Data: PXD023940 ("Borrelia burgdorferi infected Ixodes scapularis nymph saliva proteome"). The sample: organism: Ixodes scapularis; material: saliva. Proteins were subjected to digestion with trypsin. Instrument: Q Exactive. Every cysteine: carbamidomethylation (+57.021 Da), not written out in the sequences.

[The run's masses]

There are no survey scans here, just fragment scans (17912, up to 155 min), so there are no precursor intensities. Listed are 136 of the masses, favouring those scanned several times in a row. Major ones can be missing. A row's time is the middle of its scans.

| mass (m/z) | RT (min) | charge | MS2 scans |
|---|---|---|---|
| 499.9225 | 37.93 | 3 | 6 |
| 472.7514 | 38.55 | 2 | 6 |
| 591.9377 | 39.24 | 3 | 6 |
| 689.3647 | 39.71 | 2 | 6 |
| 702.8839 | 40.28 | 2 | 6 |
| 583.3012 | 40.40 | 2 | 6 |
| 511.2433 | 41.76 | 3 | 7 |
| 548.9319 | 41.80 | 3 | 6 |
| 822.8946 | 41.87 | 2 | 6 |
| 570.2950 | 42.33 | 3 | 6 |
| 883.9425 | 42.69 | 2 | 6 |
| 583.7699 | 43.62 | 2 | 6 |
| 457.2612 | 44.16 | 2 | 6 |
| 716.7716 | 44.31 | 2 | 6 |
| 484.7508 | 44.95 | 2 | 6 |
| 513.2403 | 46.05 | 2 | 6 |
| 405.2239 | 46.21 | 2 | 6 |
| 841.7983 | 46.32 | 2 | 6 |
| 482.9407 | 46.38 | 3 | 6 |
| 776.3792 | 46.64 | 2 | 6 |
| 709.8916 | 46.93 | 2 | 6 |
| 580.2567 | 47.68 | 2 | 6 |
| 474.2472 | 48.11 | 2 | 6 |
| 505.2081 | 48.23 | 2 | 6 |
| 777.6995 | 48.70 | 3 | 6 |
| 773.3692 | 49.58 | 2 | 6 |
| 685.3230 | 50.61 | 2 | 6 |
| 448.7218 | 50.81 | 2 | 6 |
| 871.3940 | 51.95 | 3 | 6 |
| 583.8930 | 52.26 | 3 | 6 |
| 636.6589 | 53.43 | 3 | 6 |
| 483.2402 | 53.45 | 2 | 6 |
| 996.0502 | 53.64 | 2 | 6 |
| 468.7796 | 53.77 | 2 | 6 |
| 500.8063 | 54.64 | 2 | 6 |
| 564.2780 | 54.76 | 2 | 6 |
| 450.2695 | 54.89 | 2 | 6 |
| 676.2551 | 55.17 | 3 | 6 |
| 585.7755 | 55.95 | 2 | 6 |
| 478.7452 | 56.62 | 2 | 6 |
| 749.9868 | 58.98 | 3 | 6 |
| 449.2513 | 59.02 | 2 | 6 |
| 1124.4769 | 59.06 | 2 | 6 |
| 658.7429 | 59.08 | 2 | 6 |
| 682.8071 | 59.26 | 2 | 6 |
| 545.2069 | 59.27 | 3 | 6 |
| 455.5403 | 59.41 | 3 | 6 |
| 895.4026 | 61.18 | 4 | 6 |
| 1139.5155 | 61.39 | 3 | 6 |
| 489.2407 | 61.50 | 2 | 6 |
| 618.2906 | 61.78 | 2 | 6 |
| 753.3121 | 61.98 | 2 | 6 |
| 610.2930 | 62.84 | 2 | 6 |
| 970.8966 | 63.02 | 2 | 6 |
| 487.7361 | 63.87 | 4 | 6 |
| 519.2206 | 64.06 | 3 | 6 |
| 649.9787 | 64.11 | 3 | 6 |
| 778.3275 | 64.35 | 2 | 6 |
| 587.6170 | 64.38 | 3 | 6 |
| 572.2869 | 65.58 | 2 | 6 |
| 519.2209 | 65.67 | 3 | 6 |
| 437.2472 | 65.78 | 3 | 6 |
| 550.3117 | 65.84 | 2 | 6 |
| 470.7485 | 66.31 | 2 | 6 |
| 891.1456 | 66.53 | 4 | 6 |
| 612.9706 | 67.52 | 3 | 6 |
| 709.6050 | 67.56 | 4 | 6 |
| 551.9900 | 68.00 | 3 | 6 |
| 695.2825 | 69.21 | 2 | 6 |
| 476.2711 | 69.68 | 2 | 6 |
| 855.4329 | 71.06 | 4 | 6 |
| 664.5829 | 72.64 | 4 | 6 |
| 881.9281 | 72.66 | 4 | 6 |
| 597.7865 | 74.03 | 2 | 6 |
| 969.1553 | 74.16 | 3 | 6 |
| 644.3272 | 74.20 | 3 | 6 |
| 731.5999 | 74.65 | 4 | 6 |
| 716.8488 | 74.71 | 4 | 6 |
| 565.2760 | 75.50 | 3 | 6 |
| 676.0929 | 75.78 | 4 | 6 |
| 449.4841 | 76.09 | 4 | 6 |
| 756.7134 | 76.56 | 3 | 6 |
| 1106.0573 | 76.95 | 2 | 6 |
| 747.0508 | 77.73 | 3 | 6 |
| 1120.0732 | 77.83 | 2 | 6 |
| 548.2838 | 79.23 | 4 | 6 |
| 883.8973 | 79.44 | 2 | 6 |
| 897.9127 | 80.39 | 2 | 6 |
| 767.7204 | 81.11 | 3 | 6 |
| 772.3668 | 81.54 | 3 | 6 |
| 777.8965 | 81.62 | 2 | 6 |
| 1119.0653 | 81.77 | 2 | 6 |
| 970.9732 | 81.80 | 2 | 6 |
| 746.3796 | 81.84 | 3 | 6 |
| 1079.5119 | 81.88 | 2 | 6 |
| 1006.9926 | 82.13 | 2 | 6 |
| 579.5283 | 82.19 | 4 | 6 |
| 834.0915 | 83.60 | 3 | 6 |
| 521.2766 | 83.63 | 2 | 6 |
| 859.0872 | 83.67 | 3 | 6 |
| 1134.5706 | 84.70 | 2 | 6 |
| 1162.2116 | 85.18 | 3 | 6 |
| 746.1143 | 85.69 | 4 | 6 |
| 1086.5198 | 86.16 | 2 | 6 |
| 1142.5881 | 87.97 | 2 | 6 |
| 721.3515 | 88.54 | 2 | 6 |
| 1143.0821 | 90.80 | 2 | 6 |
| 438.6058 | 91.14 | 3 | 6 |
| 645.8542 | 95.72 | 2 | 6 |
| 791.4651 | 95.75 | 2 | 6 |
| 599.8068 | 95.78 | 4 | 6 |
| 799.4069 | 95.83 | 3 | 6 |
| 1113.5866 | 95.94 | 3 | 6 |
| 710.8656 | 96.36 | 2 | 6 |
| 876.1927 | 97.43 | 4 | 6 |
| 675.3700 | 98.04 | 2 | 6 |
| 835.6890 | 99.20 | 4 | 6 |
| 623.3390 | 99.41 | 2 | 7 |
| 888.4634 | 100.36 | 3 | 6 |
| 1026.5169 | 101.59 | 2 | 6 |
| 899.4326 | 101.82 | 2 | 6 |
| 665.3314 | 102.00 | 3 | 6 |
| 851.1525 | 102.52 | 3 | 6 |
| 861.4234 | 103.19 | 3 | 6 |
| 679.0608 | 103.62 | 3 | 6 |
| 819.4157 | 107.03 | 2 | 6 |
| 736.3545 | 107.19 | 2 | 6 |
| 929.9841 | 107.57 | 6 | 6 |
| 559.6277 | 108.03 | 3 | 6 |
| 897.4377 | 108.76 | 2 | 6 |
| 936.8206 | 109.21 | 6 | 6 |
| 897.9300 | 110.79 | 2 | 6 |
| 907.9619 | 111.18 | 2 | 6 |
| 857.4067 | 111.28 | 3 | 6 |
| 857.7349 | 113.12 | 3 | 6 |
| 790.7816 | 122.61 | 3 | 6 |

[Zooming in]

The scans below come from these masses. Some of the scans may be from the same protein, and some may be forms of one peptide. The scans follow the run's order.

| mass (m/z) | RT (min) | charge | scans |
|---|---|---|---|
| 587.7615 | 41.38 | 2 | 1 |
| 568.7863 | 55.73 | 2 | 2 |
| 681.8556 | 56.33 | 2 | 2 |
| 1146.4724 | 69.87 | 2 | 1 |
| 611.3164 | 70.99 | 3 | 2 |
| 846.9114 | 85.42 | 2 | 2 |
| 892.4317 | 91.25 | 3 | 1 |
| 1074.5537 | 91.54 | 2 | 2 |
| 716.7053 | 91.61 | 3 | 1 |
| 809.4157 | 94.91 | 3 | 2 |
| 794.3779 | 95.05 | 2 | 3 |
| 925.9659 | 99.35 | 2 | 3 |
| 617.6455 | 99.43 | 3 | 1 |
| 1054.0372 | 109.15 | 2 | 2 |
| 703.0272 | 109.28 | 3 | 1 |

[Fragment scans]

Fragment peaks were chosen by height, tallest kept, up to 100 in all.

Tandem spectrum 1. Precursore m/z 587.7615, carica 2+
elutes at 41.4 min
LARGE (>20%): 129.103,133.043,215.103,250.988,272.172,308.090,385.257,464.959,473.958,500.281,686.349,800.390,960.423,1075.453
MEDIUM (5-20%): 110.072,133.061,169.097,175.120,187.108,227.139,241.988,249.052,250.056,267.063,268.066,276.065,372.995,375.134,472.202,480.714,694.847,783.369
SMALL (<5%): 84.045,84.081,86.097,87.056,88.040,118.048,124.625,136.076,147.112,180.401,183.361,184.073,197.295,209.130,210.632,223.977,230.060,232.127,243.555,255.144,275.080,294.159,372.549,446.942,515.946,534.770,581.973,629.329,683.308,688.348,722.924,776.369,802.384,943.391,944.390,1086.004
Peptide: VDCNGEDIPR (99%)
Fragment ions:
y1 175.120
y2 272.172
y3 385.257
y4 500.281
y5 629.329
y6 686.349
y7 800.390
y8 960.423
y8 2+ 480.714
y9 1075.453
b2 215.103
b3 375.134
y2-NH3 255.144
y7-NH3 783.369
y8-NH3 943.391
y8-NH3 2+ 472.202
a2 187.108
int. CN 275.080
int. DC 276.065
immonium E-H2O 84.045
immonium L/I 86.097
immonium N 87.056
immonium D 88.040
immonium C(cam) 133.043
y8-NH3 M+1 944.390

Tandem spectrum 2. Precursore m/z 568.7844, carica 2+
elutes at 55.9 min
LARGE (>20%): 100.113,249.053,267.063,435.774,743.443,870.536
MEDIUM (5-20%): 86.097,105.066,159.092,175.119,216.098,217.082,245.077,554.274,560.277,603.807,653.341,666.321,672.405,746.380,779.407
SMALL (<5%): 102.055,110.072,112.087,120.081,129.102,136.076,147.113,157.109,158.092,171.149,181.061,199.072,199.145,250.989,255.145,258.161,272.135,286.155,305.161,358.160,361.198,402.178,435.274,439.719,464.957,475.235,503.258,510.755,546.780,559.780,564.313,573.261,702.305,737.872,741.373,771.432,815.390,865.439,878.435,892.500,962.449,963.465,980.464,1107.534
Peptide: DEILYQEAR (80%); else RDTAEELFR (10%)
Fragment ions, taking the likeliest candidate:
y1 175.119
y4 503.258
y5 666.321
y6 779.407
b2 245.077
b3 358.160
b8 962.449
y1-H2O 157.109
y1-NH3 158.092
a2 217.082
p-H2O 2+ 559.780
immonium L/I 86.097
immonium E 102.055
immonium R-NH3 112.087
immonium Y 136.076

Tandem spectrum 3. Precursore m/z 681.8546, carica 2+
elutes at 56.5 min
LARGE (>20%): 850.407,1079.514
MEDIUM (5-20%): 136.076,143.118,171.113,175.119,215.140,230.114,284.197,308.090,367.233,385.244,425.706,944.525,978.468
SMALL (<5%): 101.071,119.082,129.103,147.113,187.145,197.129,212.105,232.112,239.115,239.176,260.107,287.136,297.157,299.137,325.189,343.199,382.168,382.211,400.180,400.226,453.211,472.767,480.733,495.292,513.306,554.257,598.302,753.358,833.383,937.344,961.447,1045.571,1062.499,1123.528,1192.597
Peptide: GLITQPAQTYDR (99%)
Fragment ions:
y1 175.119
y3 453.211
y4 554.257
y6 753.358
y7 850.407
y7 2+ 425.706
y8 978.468
y9 1079.514
y10 1192.597
b2 171.113
b3 284.197
b4 385.244
b5 513.306
y7-NH3 833.383
y8-NH3 961.447
y8-H2O 2+ 480.733
y9-NH3 1062.499
b4-H2O 367.233
b5-H2O 495.292
a2 143.118
int. IT-CO 187.145
int. IT-H2O 197.129
int. TQ-H2O 212.105
int. IT 215.140
int. TQ 230.114
int. QPA 297.157
int. ITQ-H2O 325.189
int. ITQ 343.199
immonium Q 101.071
immonium Y 136.076

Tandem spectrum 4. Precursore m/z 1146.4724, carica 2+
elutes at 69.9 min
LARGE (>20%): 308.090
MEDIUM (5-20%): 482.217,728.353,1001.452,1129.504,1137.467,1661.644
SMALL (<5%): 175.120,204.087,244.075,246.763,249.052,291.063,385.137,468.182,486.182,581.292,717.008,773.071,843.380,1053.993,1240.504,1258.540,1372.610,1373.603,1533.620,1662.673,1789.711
Peptide: QTDGTQECNEQGTDFVCFR (99%)
Fragment ions:
y1 175.120
y3 482.217
y4 581.292
y5 728.353
y6 843.380
y8 1001.452
y9 1129.504
y10 1258.540
y11 1372.610
y13 1661.644
y14 1789.711
b4-NH3 385.137
b5-NH3 486.182
p-H2O 2+ 1137.467
y11 M+1 1373.603

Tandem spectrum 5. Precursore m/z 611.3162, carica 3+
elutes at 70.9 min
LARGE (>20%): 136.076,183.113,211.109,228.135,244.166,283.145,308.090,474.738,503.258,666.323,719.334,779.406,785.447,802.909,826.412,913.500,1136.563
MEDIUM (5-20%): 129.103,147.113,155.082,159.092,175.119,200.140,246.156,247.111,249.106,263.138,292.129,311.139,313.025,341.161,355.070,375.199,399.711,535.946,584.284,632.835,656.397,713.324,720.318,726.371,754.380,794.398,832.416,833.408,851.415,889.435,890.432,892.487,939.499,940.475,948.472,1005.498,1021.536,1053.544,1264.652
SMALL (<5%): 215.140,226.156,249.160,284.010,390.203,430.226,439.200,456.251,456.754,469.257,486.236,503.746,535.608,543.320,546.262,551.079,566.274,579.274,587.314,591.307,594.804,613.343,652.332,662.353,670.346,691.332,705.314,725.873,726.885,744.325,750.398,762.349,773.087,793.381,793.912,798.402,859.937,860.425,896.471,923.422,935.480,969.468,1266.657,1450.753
Peptide: LNPGWKDEILYQEAR (99%)
Fragment ions:
y1 175.119
y2 246.156
y3 375.199
y4 503.258
y5 666.323
y6 779.406
y6 2+ 390.203
y7 892.487
y8 1021.536
y9 1136.563
y10 1264.652
y10 2+ 632.835
y11 1450.753
y11 2+ 725.873
y12 2+ 754.380
y13 2+ 802.909
y13 3+ 535.608
y14 2+ 859.937
b2 228.135
b9 1053.544
y4-NH3 486.236
y14-NH3 2+ 851.415
b2-NH3 211.109
b7-NH3 794.398
b8-NH3 923.422
a2 200.140
int. PG 155.082
int. YQ 292.129
int. PGW 341.161
int. PGWK 469.257
int. PGWKD 584.284
int. PGWKDE 713.324
immonium Y 136.076
immonium W 159.092

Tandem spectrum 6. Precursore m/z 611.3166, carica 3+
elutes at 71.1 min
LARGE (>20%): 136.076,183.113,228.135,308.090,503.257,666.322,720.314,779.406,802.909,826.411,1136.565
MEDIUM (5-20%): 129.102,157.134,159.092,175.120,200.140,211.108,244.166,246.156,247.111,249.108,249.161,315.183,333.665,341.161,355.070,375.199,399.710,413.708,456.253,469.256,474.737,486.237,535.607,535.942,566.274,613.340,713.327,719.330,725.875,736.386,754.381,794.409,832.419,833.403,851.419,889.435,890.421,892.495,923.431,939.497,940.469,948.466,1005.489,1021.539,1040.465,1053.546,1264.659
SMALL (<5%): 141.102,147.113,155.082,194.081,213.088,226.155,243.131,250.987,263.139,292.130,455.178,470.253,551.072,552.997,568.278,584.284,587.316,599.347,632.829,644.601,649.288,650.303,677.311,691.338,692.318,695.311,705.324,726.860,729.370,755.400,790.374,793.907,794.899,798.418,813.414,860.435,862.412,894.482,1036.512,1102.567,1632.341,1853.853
Same precursor as scan 5 and at about the same time. Recurring here: that scan's y8, y9, y10, y10 2+, y11 2+, y12 2+, y13 2+ and y13 3+.
Peptide: LNPGWKDEILYQEAR (99%)
Fragment ions:
y1 175.120
y2 246.156
y3 375.199
y4 503.257
y5 666.322
y5 2+ 333.665
y6 779.406
y7 892.495
y8 1021.539
y9 1136.565
y10 1264.659
y10 2+ 632.829
y11 2+ 725.875
y12 2+ 754.381
y13 2+ 802.909
y13 3+ 535.607
b2 228.135
b5 568.278
b8 940.469
b9 1053.546
b12 2+ 729.370
b13 2+ 793.907
y4-NH3 486.237
y4-H2O 2+ 243.131
y5-NH3 649.288
y13-NH3 2+ 794.409
y14-NH3 2+ 851.419
b2-NH3 211.108
b8-NH3 923.431
b9-NH3 1036.512
a2 200.140
int. PG 155.082
int. YQ 292.130
int. WK 315.183
int. PGW 341.161
int. PGWK 469.256
int. PGWKD 584.284
int. PGWKDE 713.327
immonium Y 136.076
immonium W 159.092
y13 3+ M+1 535.942

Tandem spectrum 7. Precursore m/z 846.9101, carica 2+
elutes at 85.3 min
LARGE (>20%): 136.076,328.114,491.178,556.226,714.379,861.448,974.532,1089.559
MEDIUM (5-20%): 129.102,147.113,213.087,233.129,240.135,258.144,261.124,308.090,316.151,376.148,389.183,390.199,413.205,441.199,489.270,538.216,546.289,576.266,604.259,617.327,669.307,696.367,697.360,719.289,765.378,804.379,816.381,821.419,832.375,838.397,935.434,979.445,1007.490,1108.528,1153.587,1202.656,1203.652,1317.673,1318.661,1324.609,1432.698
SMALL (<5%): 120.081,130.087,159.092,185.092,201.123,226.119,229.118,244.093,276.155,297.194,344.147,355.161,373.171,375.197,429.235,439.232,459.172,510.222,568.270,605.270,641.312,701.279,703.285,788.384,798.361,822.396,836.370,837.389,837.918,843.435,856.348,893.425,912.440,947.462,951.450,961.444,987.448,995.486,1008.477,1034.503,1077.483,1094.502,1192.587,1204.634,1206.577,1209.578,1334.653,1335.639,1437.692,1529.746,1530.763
Peptide: YPDDIDLFPAGVNEK (99%)
Fragment ions:
y1 147.113
y2 276.155
y3 390.199
y4 489.270
y5 546.289
y6 617.327
y7 714.379
y8 861.448
y9 974.532
y10 1089.559
y12 1317.673
y13 1432.698
y14 1529.746
y14 2+ 765.378
b2 261.124
b3 376.148
b4 491.178
b5 604.259
b6 719.289
b7 832.375
b8 979.445
y1-H2O 129.102
y1-NH3 130.087
y2-H2O 258.144
y3-NH3 373.171
y7-H2O 696.367
y8-H2O 843.435
b6-H2O 701.279
a2 233.129
a5 576.266
a7 804.379
a8 951.450
p-NH3 2+ 838.397
int. PD-CO 185.092
int. DI-CO 201.123
int. PD 213.087
int. PAG 226.119
int. DI 229.118
int. NE 244.093
int. PDD 328.114
int. DDI 344.147
int. PAGVN 439.232
int. PDDI 441.199
int. DDID 459.172
int. PDDID 556.226
int. PAGVNE 568.270
int. PDDIDL 669.307
immonium F 120.081
immonium Y 136.076

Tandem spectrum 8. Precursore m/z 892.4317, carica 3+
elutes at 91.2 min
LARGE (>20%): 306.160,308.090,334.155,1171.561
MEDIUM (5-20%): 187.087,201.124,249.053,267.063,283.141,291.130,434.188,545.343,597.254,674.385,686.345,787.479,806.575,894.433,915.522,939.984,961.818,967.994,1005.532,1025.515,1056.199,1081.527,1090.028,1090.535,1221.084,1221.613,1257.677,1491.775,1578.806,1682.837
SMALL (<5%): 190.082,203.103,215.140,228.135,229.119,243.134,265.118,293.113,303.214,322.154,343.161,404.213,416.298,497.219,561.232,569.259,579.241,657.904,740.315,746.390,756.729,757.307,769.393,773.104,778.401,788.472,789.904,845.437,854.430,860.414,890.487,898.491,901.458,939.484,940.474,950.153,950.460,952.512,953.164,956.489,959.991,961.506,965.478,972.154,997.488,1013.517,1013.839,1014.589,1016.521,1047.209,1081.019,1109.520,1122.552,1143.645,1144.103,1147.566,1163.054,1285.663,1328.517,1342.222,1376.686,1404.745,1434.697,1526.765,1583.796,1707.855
Peptide: FWYEN[Deamidated]GGLESSFNEVQIEEIRK (90%)
Fragment ions:
y2 303.214
y3 416.298
y4 545.343
y5 674.385
y6 787.479
y7 915.522
y8 1014.589
y9 1143.645
y10 1257.677
y11 1404.745
y12 1491.775
y12 2+ 746.390
y13 1578.806
y13 2+ 789.904
y14 1707.855
y14 2+ 854.430
y16 2+ 939.484
y17 2+ 967.994
y18 2+ 1025.515
y19 2+ 1090.028
y20 2+ 1171.561
b2 334.155
b3 497.219
y7-NH3 898.491
y14-H2O 2+ 845.437
y19-H2O 2+ 1081.019
y19-NH3 2+ 1081.527
y20-NH3 2+ 1163.054
a2 306.160
int. GGL 228.135
int. NEV 343.161
y19 2+ M+1 1090.535

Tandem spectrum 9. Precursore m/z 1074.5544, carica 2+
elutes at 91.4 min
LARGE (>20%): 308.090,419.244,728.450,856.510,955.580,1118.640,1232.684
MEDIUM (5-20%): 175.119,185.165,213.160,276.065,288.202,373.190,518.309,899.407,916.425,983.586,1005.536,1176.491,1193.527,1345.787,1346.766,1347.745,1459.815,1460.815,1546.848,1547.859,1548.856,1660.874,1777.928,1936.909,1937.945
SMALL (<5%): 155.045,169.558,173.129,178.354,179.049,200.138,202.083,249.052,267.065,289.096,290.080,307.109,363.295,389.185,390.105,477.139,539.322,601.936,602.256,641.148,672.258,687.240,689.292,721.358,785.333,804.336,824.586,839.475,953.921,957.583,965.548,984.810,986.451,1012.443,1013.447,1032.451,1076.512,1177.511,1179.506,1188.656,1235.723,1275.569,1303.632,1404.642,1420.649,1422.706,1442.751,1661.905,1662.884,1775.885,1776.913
Peptide: VICDNSNLNYVQPLVMIR (99%)
Fragment ions:
y1 175.119
y2 288.202
y3 419.244
y4 518.309
y6 728.450
y7 856.510
y8 955.580
y9 1118.640
y10 1232.684
y11 1345.787
y12 1459.815
y13 1546.848
y14 1660.874
y15 1775.885
b2 213.160
b3 373.190
b5 602.256
b6 689.292
b8 916.425
b10 1193.527
b12 1420.649
y7-NH3 839.475
b6-NH3 672.258
b7-H2O 785.333
b8-NH3 899.407
b9-H2O 1012.443
b9-NH3 1013.447
b10-NH3 1176.491
b11-NH3 1275.569
a2 185.165
int. NS 202.083
int. CD 276.065
int. CDN 390.105
int. CDNS 477.139
y12 M+1 1460.815
y13 M+1 1547.859
y13 M+2 1548.856

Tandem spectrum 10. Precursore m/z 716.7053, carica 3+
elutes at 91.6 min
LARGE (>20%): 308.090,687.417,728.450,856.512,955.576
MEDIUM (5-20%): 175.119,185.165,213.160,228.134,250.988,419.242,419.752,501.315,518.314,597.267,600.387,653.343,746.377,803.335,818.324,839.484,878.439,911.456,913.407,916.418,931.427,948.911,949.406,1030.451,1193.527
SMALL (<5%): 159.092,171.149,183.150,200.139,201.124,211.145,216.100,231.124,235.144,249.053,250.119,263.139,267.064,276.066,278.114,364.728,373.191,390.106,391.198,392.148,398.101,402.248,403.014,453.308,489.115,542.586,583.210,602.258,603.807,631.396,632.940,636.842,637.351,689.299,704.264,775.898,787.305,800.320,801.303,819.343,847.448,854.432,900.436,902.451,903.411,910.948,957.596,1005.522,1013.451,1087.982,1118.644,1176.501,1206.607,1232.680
The same neutral mass as scan 9, in a different charge state and at about the same time. Shared peaks include scan 9's y1, y3, y4, y6, y7, y8, y9 and y10.
Peptide: VICDNSNLNYVQPLVMIR (99%)
Fragment ions:
y1 175.119
y3 419.242
y4 518.314
y5 631.396
y6 728.450
y6 2+ 364.728
y7 856.512
y8 955.576
y9 1118.644
y10 1232.680
b2 213.160
b3 373.191
b5 602.258
b6 689.299
b7 803.335
b8 916.418
b9 1030.451
b10 1193.527
y7-NH3 839.484
b10-NH3 1176.501
a2 185.165
int. PL-CO 183.150
int. NL-CO 200.139
int. PL 211.145
int. NL 228.134
int. YV-CO 235.144
int. NY-CO 250.119
int. YV 263.139
int. CD 276.066
int. NY 278.114
int. CDN 390.106
int. LNY 391.198

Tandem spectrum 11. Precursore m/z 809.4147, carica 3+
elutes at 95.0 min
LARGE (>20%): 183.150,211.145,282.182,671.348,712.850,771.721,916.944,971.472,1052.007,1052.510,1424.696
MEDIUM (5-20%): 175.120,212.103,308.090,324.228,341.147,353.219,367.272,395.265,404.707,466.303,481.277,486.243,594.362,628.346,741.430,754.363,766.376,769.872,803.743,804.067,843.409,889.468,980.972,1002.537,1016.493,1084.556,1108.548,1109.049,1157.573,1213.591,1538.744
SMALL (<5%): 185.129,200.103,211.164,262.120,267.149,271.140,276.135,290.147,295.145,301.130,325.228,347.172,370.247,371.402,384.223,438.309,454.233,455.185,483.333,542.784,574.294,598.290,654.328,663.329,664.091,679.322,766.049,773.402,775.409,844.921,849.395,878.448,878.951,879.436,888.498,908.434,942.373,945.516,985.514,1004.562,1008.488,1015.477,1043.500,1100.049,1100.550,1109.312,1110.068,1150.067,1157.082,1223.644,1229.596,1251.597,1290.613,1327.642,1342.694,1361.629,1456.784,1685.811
Peptide: IPLAAQFFNPNEIYHPGNLDR (99%)
Fragment ions:
y1 175.120
y2 290.147
y5 574.294
y6 671.348
y7 2+ 404.707
y8 971.472
y8 2+ 486.243
y9 1084.556
y9 2+ 542.784
y10 1213.591
y11 1327.642
y12 1424.696
y12 2+ 712.850
y13 1538.744
y13 2+ 769.872
y14 1685.811
y14 2+ 843.409
y15 2+ 916.944
y16 2+ 980.972
y17 2+ 1016.493
y18 2+ 1052.007
y19 2+ 1108.548
y20 2+ 1157.082
y20 3+ 771.721
b2 211.145
b3 324.228
b4 395.265
b5 466.303
b6 594.362
b7 741.430
b8 888.498
b9 1002.537
b12 1342.694
b15 2+ 878.448
y6-NH3 654.328
y10-H2O 2+ 598.290
y15-NH3 2+ 908.434
y18-NH3 2+ 1043.500
y19-NH3 2+ 1100.049
b9-NH3 985.514
a2 183.150
a4 367.272
a5 438.309
p-NH3 3+ 803.743
int. LA 185.129
int. AQ 200.103
int. NP 212.103
int. FN 262.120
int. FF-CO 267.149
int. AAQ 271.140
int. QF 276.135
int. PLA 282.182
int. FF 295.145
int. YH 301.130
int. PNE 341.147
int. AQF 347.172
int. PLAA 353.219
int. LAAQ 384.223
int. PNEI 454.233
int. PLAAQ 481.277
int. PLAAQF 628.346
b15 2+ M+1 878.951
y18 2+ M+1 1052.510
y19-NH3 2+ M+1 1100.550
y19 2+ M+1 1109.049

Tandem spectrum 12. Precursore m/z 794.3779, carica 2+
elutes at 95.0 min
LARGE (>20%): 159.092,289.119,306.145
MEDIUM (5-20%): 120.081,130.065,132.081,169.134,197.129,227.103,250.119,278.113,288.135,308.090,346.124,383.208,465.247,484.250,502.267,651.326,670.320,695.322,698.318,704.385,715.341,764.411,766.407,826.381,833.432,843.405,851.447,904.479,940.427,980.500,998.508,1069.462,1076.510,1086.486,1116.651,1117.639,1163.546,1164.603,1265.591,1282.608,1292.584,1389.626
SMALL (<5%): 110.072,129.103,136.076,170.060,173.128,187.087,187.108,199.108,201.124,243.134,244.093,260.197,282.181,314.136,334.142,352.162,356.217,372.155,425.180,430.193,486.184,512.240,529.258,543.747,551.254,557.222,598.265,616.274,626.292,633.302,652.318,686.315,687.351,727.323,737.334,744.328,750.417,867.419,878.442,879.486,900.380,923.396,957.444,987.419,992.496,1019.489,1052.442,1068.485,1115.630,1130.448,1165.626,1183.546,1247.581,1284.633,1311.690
Peptide: VSLDNWQNEPVWT (99%)
Fragment ions:
y2 306.145
y4 502.267
b2 187.108
b5 529.258
b6 715.341
b7 843.405
b8 957.444
b9 1086.486
b10 1183.546
b11 1282.608
y2-H2O 288.135
b3-H2O 282.181
b5-NH3 512.240
b6-NH3 698.318
b7-NH3 826.381
b9-H2O 1068.485
b9-NH3 1069.462
b11-NH3 1265.591
a6 687.351
int. PVW 383.208
int. SLDN 430.193
immonium W 159.092

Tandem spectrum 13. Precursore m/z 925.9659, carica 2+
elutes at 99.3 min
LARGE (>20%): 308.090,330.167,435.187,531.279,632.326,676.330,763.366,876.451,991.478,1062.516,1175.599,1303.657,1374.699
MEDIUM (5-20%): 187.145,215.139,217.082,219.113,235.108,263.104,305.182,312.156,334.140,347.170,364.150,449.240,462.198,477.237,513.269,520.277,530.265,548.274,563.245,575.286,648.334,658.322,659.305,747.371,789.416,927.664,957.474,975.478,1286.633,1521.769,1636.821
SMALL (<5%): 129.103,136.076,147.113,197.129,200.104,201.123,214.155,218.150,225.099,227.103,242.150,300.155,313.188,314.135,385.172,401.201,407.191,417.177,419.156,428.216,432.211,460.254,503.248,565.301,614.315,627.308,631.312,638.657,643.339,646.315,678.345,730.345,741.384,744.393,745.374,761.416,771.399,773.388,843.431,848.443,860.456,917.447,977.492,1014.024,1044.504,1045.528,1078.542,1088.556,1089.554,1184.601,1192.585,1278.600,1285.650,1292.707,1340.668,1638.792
Peptide: ITDFAQLADIMTPESAK (99%)
Fragment ions:
y1 147.113
y2 218.150
y3 305.182
y5 531.279
y6 632.326
y7 763.366
y8 876.451
y9 991.478
y10 1062.516
y11 1175.599
y12 1303.657
y13 1374.699
y14 1521.769
b2 215.139
b3 330.167
b4 477.237
b5 548.274
b6 676.330
b7 789.416
b8 860.456
b9 975.478
b10 1088.556
y1-H2O 129.103
y2-NH3 201.123
y5-H2O 513.269
y6-H2O 614.315
y10-H2O 1044.504
y12-H2O 1285.650
y12-NH3 1286.633
b2-H2O 197.129
b3-H2O 312.156
b5-H2O 530.265
b6-H2O 658.322
b6-NH3 659.305
b7-H2O 771.399
b8-NH3 843.431
b9-H2O 957.474
a2 187.145
a4 449.240
a5 520.277
a6 648.334
a7 761.416
p-NH3 2+ 917.447
int. AQ 200.104
int. QL-CO 214.155
int. TD 217.082
int. FA 219.113
int. PE 227.103
int. DF-CO 235.108
int. QL 242.150
int. DF 263.104
int. LAD 300.155
int. AQL 313.188
int. PES 314.135
int. DFA 334.140
int. FAQ 347.170
int. TDF 364.150
int. PESA 385.172
int. QLAD 428.216
int. TDFA 435.187
int. FAQL 460.254
int. DFAQ 462.198
b10 M+1 1089.554

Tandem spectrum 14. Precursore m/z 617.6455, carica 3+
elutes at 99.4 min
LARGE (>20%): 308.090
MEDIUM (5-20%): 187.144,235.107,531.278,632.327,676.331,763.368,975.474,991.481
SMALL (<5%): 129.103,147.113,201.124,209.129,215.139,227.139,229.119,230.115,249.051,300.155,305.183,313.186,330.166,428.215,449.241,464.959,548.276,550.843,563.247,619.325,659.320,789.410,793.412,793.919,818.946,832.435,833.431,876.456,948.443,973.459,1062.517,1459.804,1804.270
Same neutral mass as scan 13, at another charge and at about the same time. Recurring here: scan 13's y1, y3, y5, y6, y7, y8, y9 and y10.
Peptide: ITDFAQLADIMTPESAK (99%)
Fragment ions:
y1 147.113
y3 305.183
y5 531.278
y6 632.327
y7 763.368
y8 876.456
y9 991.481
y10 1062.517
b2 215.139
b3 330.166
b5 548.276
b6 676.331
b7 789.410
b9 975.474
y1-H2O 129.103
y2-NH3 201.124
y9-H2O 973.459
a2 187.144
int. LAD 300.155
int. AQL 313.186
int. QLAD 428.215

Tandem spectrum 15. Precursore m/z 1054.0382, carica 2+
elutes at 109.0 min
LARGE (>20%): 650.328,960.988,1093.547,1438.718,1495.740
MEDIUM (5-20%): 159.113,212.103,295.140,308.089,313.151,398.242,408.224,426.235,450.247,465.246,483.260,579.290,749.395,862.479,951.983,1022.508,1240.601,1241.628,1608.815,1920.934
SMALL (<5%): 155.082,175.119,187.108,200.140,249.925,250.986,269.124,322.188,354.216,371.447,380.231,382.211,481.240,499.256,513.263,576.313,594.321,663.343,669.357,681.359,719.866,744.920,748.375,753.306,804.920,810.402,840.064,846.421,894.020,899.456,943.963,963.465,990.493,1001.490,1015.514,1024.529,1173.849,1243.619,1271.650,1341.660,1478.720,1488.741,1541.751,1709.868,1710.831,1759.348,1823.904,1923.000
Peptide: SVPGGTLGPTFACLVAEQFR (99%)
Fragment ions:
y1 175.119
y2 322.188
y3 450.247
y4 579.290
y5 650.328
y6 749.395
y7 862.479
y8 1022.508
y9 1093.547
y11 1341.660
y12 1438.718
y12 2+ 719.866
y13 1495.740
y13 2+ 748.375
y14 1608.815
y14 2+ 804.920
y15 1709.868
y17 1823.904
y18 2+ 960.988
b2 187.108
b6 499.256
b8 669.357
y13-NH3 1478.720
y18-H2O 2+ 951.983
b6-H2O 481.240
b7-H2O 594.321
a2 159.113
int. PG 155.082
int. PGG 212.103
int. PGGT 313.151
int. PGGTL 426.235
int. PGGTLG 483.260

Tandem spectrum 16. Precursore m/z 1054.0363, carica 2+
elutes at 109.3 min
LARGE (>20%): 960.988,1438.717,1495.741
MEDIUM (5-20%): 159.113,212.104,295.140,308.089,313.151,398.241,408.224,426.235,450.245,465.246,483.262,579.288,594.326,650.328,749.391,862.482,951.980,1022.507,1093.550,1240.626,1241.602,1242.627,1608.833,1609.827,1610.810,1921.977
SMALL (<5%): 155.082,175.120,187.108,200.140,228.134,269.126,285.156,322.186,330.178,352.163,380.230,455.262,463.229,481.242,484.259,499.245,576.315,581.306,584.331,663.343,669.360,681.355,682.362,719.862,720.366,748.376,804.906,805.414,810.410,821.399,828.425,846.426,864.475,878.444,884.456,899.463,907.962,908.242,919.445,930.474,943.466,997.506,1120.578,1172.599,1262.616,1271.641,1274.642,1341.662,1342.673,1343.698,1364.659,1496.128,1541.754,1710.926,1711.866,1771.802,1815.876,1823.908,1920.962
Same precursor as scan 15 and at about the same time. Recurring here: that scan's y12, y12 2+, y13, y13 2+, y14, y14 2+, y17 and y18 2+.
Peptide: SVPGGTLGPTFACLVAEQFR (99%)
Fragment ions:
y1 175.120
y2 322.186
y3 450.245
y4 579.288
y5 650.328
y6 749.391
y7 862.482
y8 1022.507
y9 1093.550
y10 1240.626
y11 1341.662
y12 1438.717
y12 2+ 719.862
y13 1495.741
y13 2+ 748.376
y14 1608.833
y14 2+ 804.906
y17 1823.908
y18 1920.962
y18 2+ 960.988
b2 187.108
b6 499.245
b8 669.360
y15-H2O 2+ 846.426
y18-H2O 2+ 951.980
b6-H2O 481.242
b7-H2O 594.326
a2 159.113
int. PG 155.082
int. PGG 212.104
int. PGGT 313.151
int. PGGTL 426.235
y14 2+ M+1 805.414
y14 M+1 1609.827
y18 M+1 1921.977

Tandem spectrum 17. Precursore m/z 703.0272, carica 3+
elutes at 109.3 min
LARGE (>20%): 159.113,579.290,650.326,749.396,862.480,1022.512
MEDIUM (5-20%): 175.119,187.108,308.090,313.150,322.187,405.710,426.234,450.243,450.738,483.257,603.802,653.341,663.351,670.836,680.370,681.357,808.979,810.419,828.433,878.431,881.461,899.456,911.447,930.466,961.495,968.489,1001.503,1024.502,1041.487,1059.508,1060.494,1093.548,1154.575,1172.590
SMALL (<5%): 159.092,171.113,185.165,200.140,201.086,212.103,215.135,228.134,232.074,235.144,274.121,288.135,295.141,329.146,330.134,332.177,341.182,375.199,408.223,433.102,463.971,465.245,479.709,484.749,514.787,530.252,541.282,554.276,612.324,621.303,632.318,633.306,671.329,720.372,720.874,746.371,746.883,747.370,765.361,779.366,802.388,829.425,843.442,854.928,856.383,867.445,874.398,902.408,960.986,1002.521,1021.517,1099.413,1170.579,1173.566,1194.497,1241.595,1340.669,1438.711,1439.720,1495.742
Same neutral mass as scan 16, at another charge and at about the same time. The peaks in common include scan 16's y5, y6, y7, y8, y9, y12, y13 and y18 2+.
Peptide: SVPGGTLGPTFACLVAEQFR (99%)
Fragment ions:
y1 175.119
y2 322.187
y3 450.243
y4 579.290
y5 650.326
y6 749.396
y6 2+ 375.199
y7 862.480
y8 1022.512
y9 1093.548
y11 2+ 671.329
y12 1438.711
y13 1495.742
y18 2+ 960.986
b2 187.108
b4 341.182
b10 867.445
y5-H2O 632.318
y5-NH3 633.306
y19-H2O 2+ 1001.503
b14-H2O 1340.669
b15-H2O 1439.720
a2 159.113
int. LG 171.113
int. AE 201.086
int. PGG 212.103
int. AC 232.074
int. CL 274.121
int. PGGT 313.150
int. AEQ 329.146
int. PGGTL 426.234
int. PGGTLG 483.257

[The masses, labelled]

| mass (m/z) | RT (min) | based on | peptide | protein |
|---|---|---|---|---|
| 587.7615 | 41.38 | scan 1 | VDCNGEDIPR | Peroxinectin, putative (B7PUM7) |
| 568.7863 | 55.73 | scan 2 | DEILYQEAR (uncertain) | Peroxinectin, putative (B7PUM7), if the peptide is right |
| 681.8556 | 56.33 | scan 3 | GLITQPAQTYDR | Peroxinectin, putative (B7PUM7) |
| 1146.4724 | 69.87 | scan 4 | QTDGTQECNEQGTDFVCFR | Peroxinectin, putative (B7PUM7) |
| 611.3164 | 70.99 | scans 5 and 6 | LNPGWKDEILYQEAR | Peroxinectin, putative (B7PUM7) |
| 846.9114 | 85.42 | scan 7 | YPDDIDLFPAGVNEK | Peroxinectin, putative (B7PUM7) |
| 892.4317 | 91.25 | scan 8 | FWYEN[Deamidated]GGLESSFNEVQIEEIRK | Peroxinectin, putative (B7PUM7) |
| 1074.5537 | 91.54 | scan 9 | VICDNSNLNYVQPLVMIR | Peroxinectin, putative (B7PUM7) |
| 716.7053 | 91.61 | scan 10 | VICDNSNLNYVQPLVMIR | Peroxinectin, putative (B7PUM7) |
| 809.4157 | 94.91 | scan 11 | IPLAAQFFNPNEIYHPGNLDR | Peroxinectin, putative (B7PUM7) |
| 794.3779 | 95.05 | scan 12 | VSLDNWQNEPVWT | Peroxinectin, putative (B7PUM7) |
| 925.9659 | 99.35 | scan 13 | ITDFAQLADIMTPESAK | Peroxinectin, putative (B7PUM7) |
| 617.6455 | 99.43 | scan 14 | ITDFAQLADIMTPESAK | Peroxinectin, putative (B7PUM7) |
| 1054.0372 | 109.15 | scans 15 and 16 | SVPGGTLGPTFACLVAEQFR | Peroxinectin, putative (B7PUM7) |
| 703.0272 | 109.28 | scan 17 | SVPGGTLGPTFACLVAEQFR | Peroxinectin, putative (B7PUM7) |

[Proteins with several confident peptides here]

- Scans 1, 3, 4, 5, 6, 7, 8, 9, 10, 11, 12, 13, 14, 15, 16 and 17: 11 peptides of Peroxinectin, putative (IscW_ISCW007552, B7PUM7). These scans cover residues 440-458, 491-505, 587-607, 611-622, 672-688, 696-730, 738-759, 765-782 and 790-812 of its 812 residues. Scan 2 may belong here too.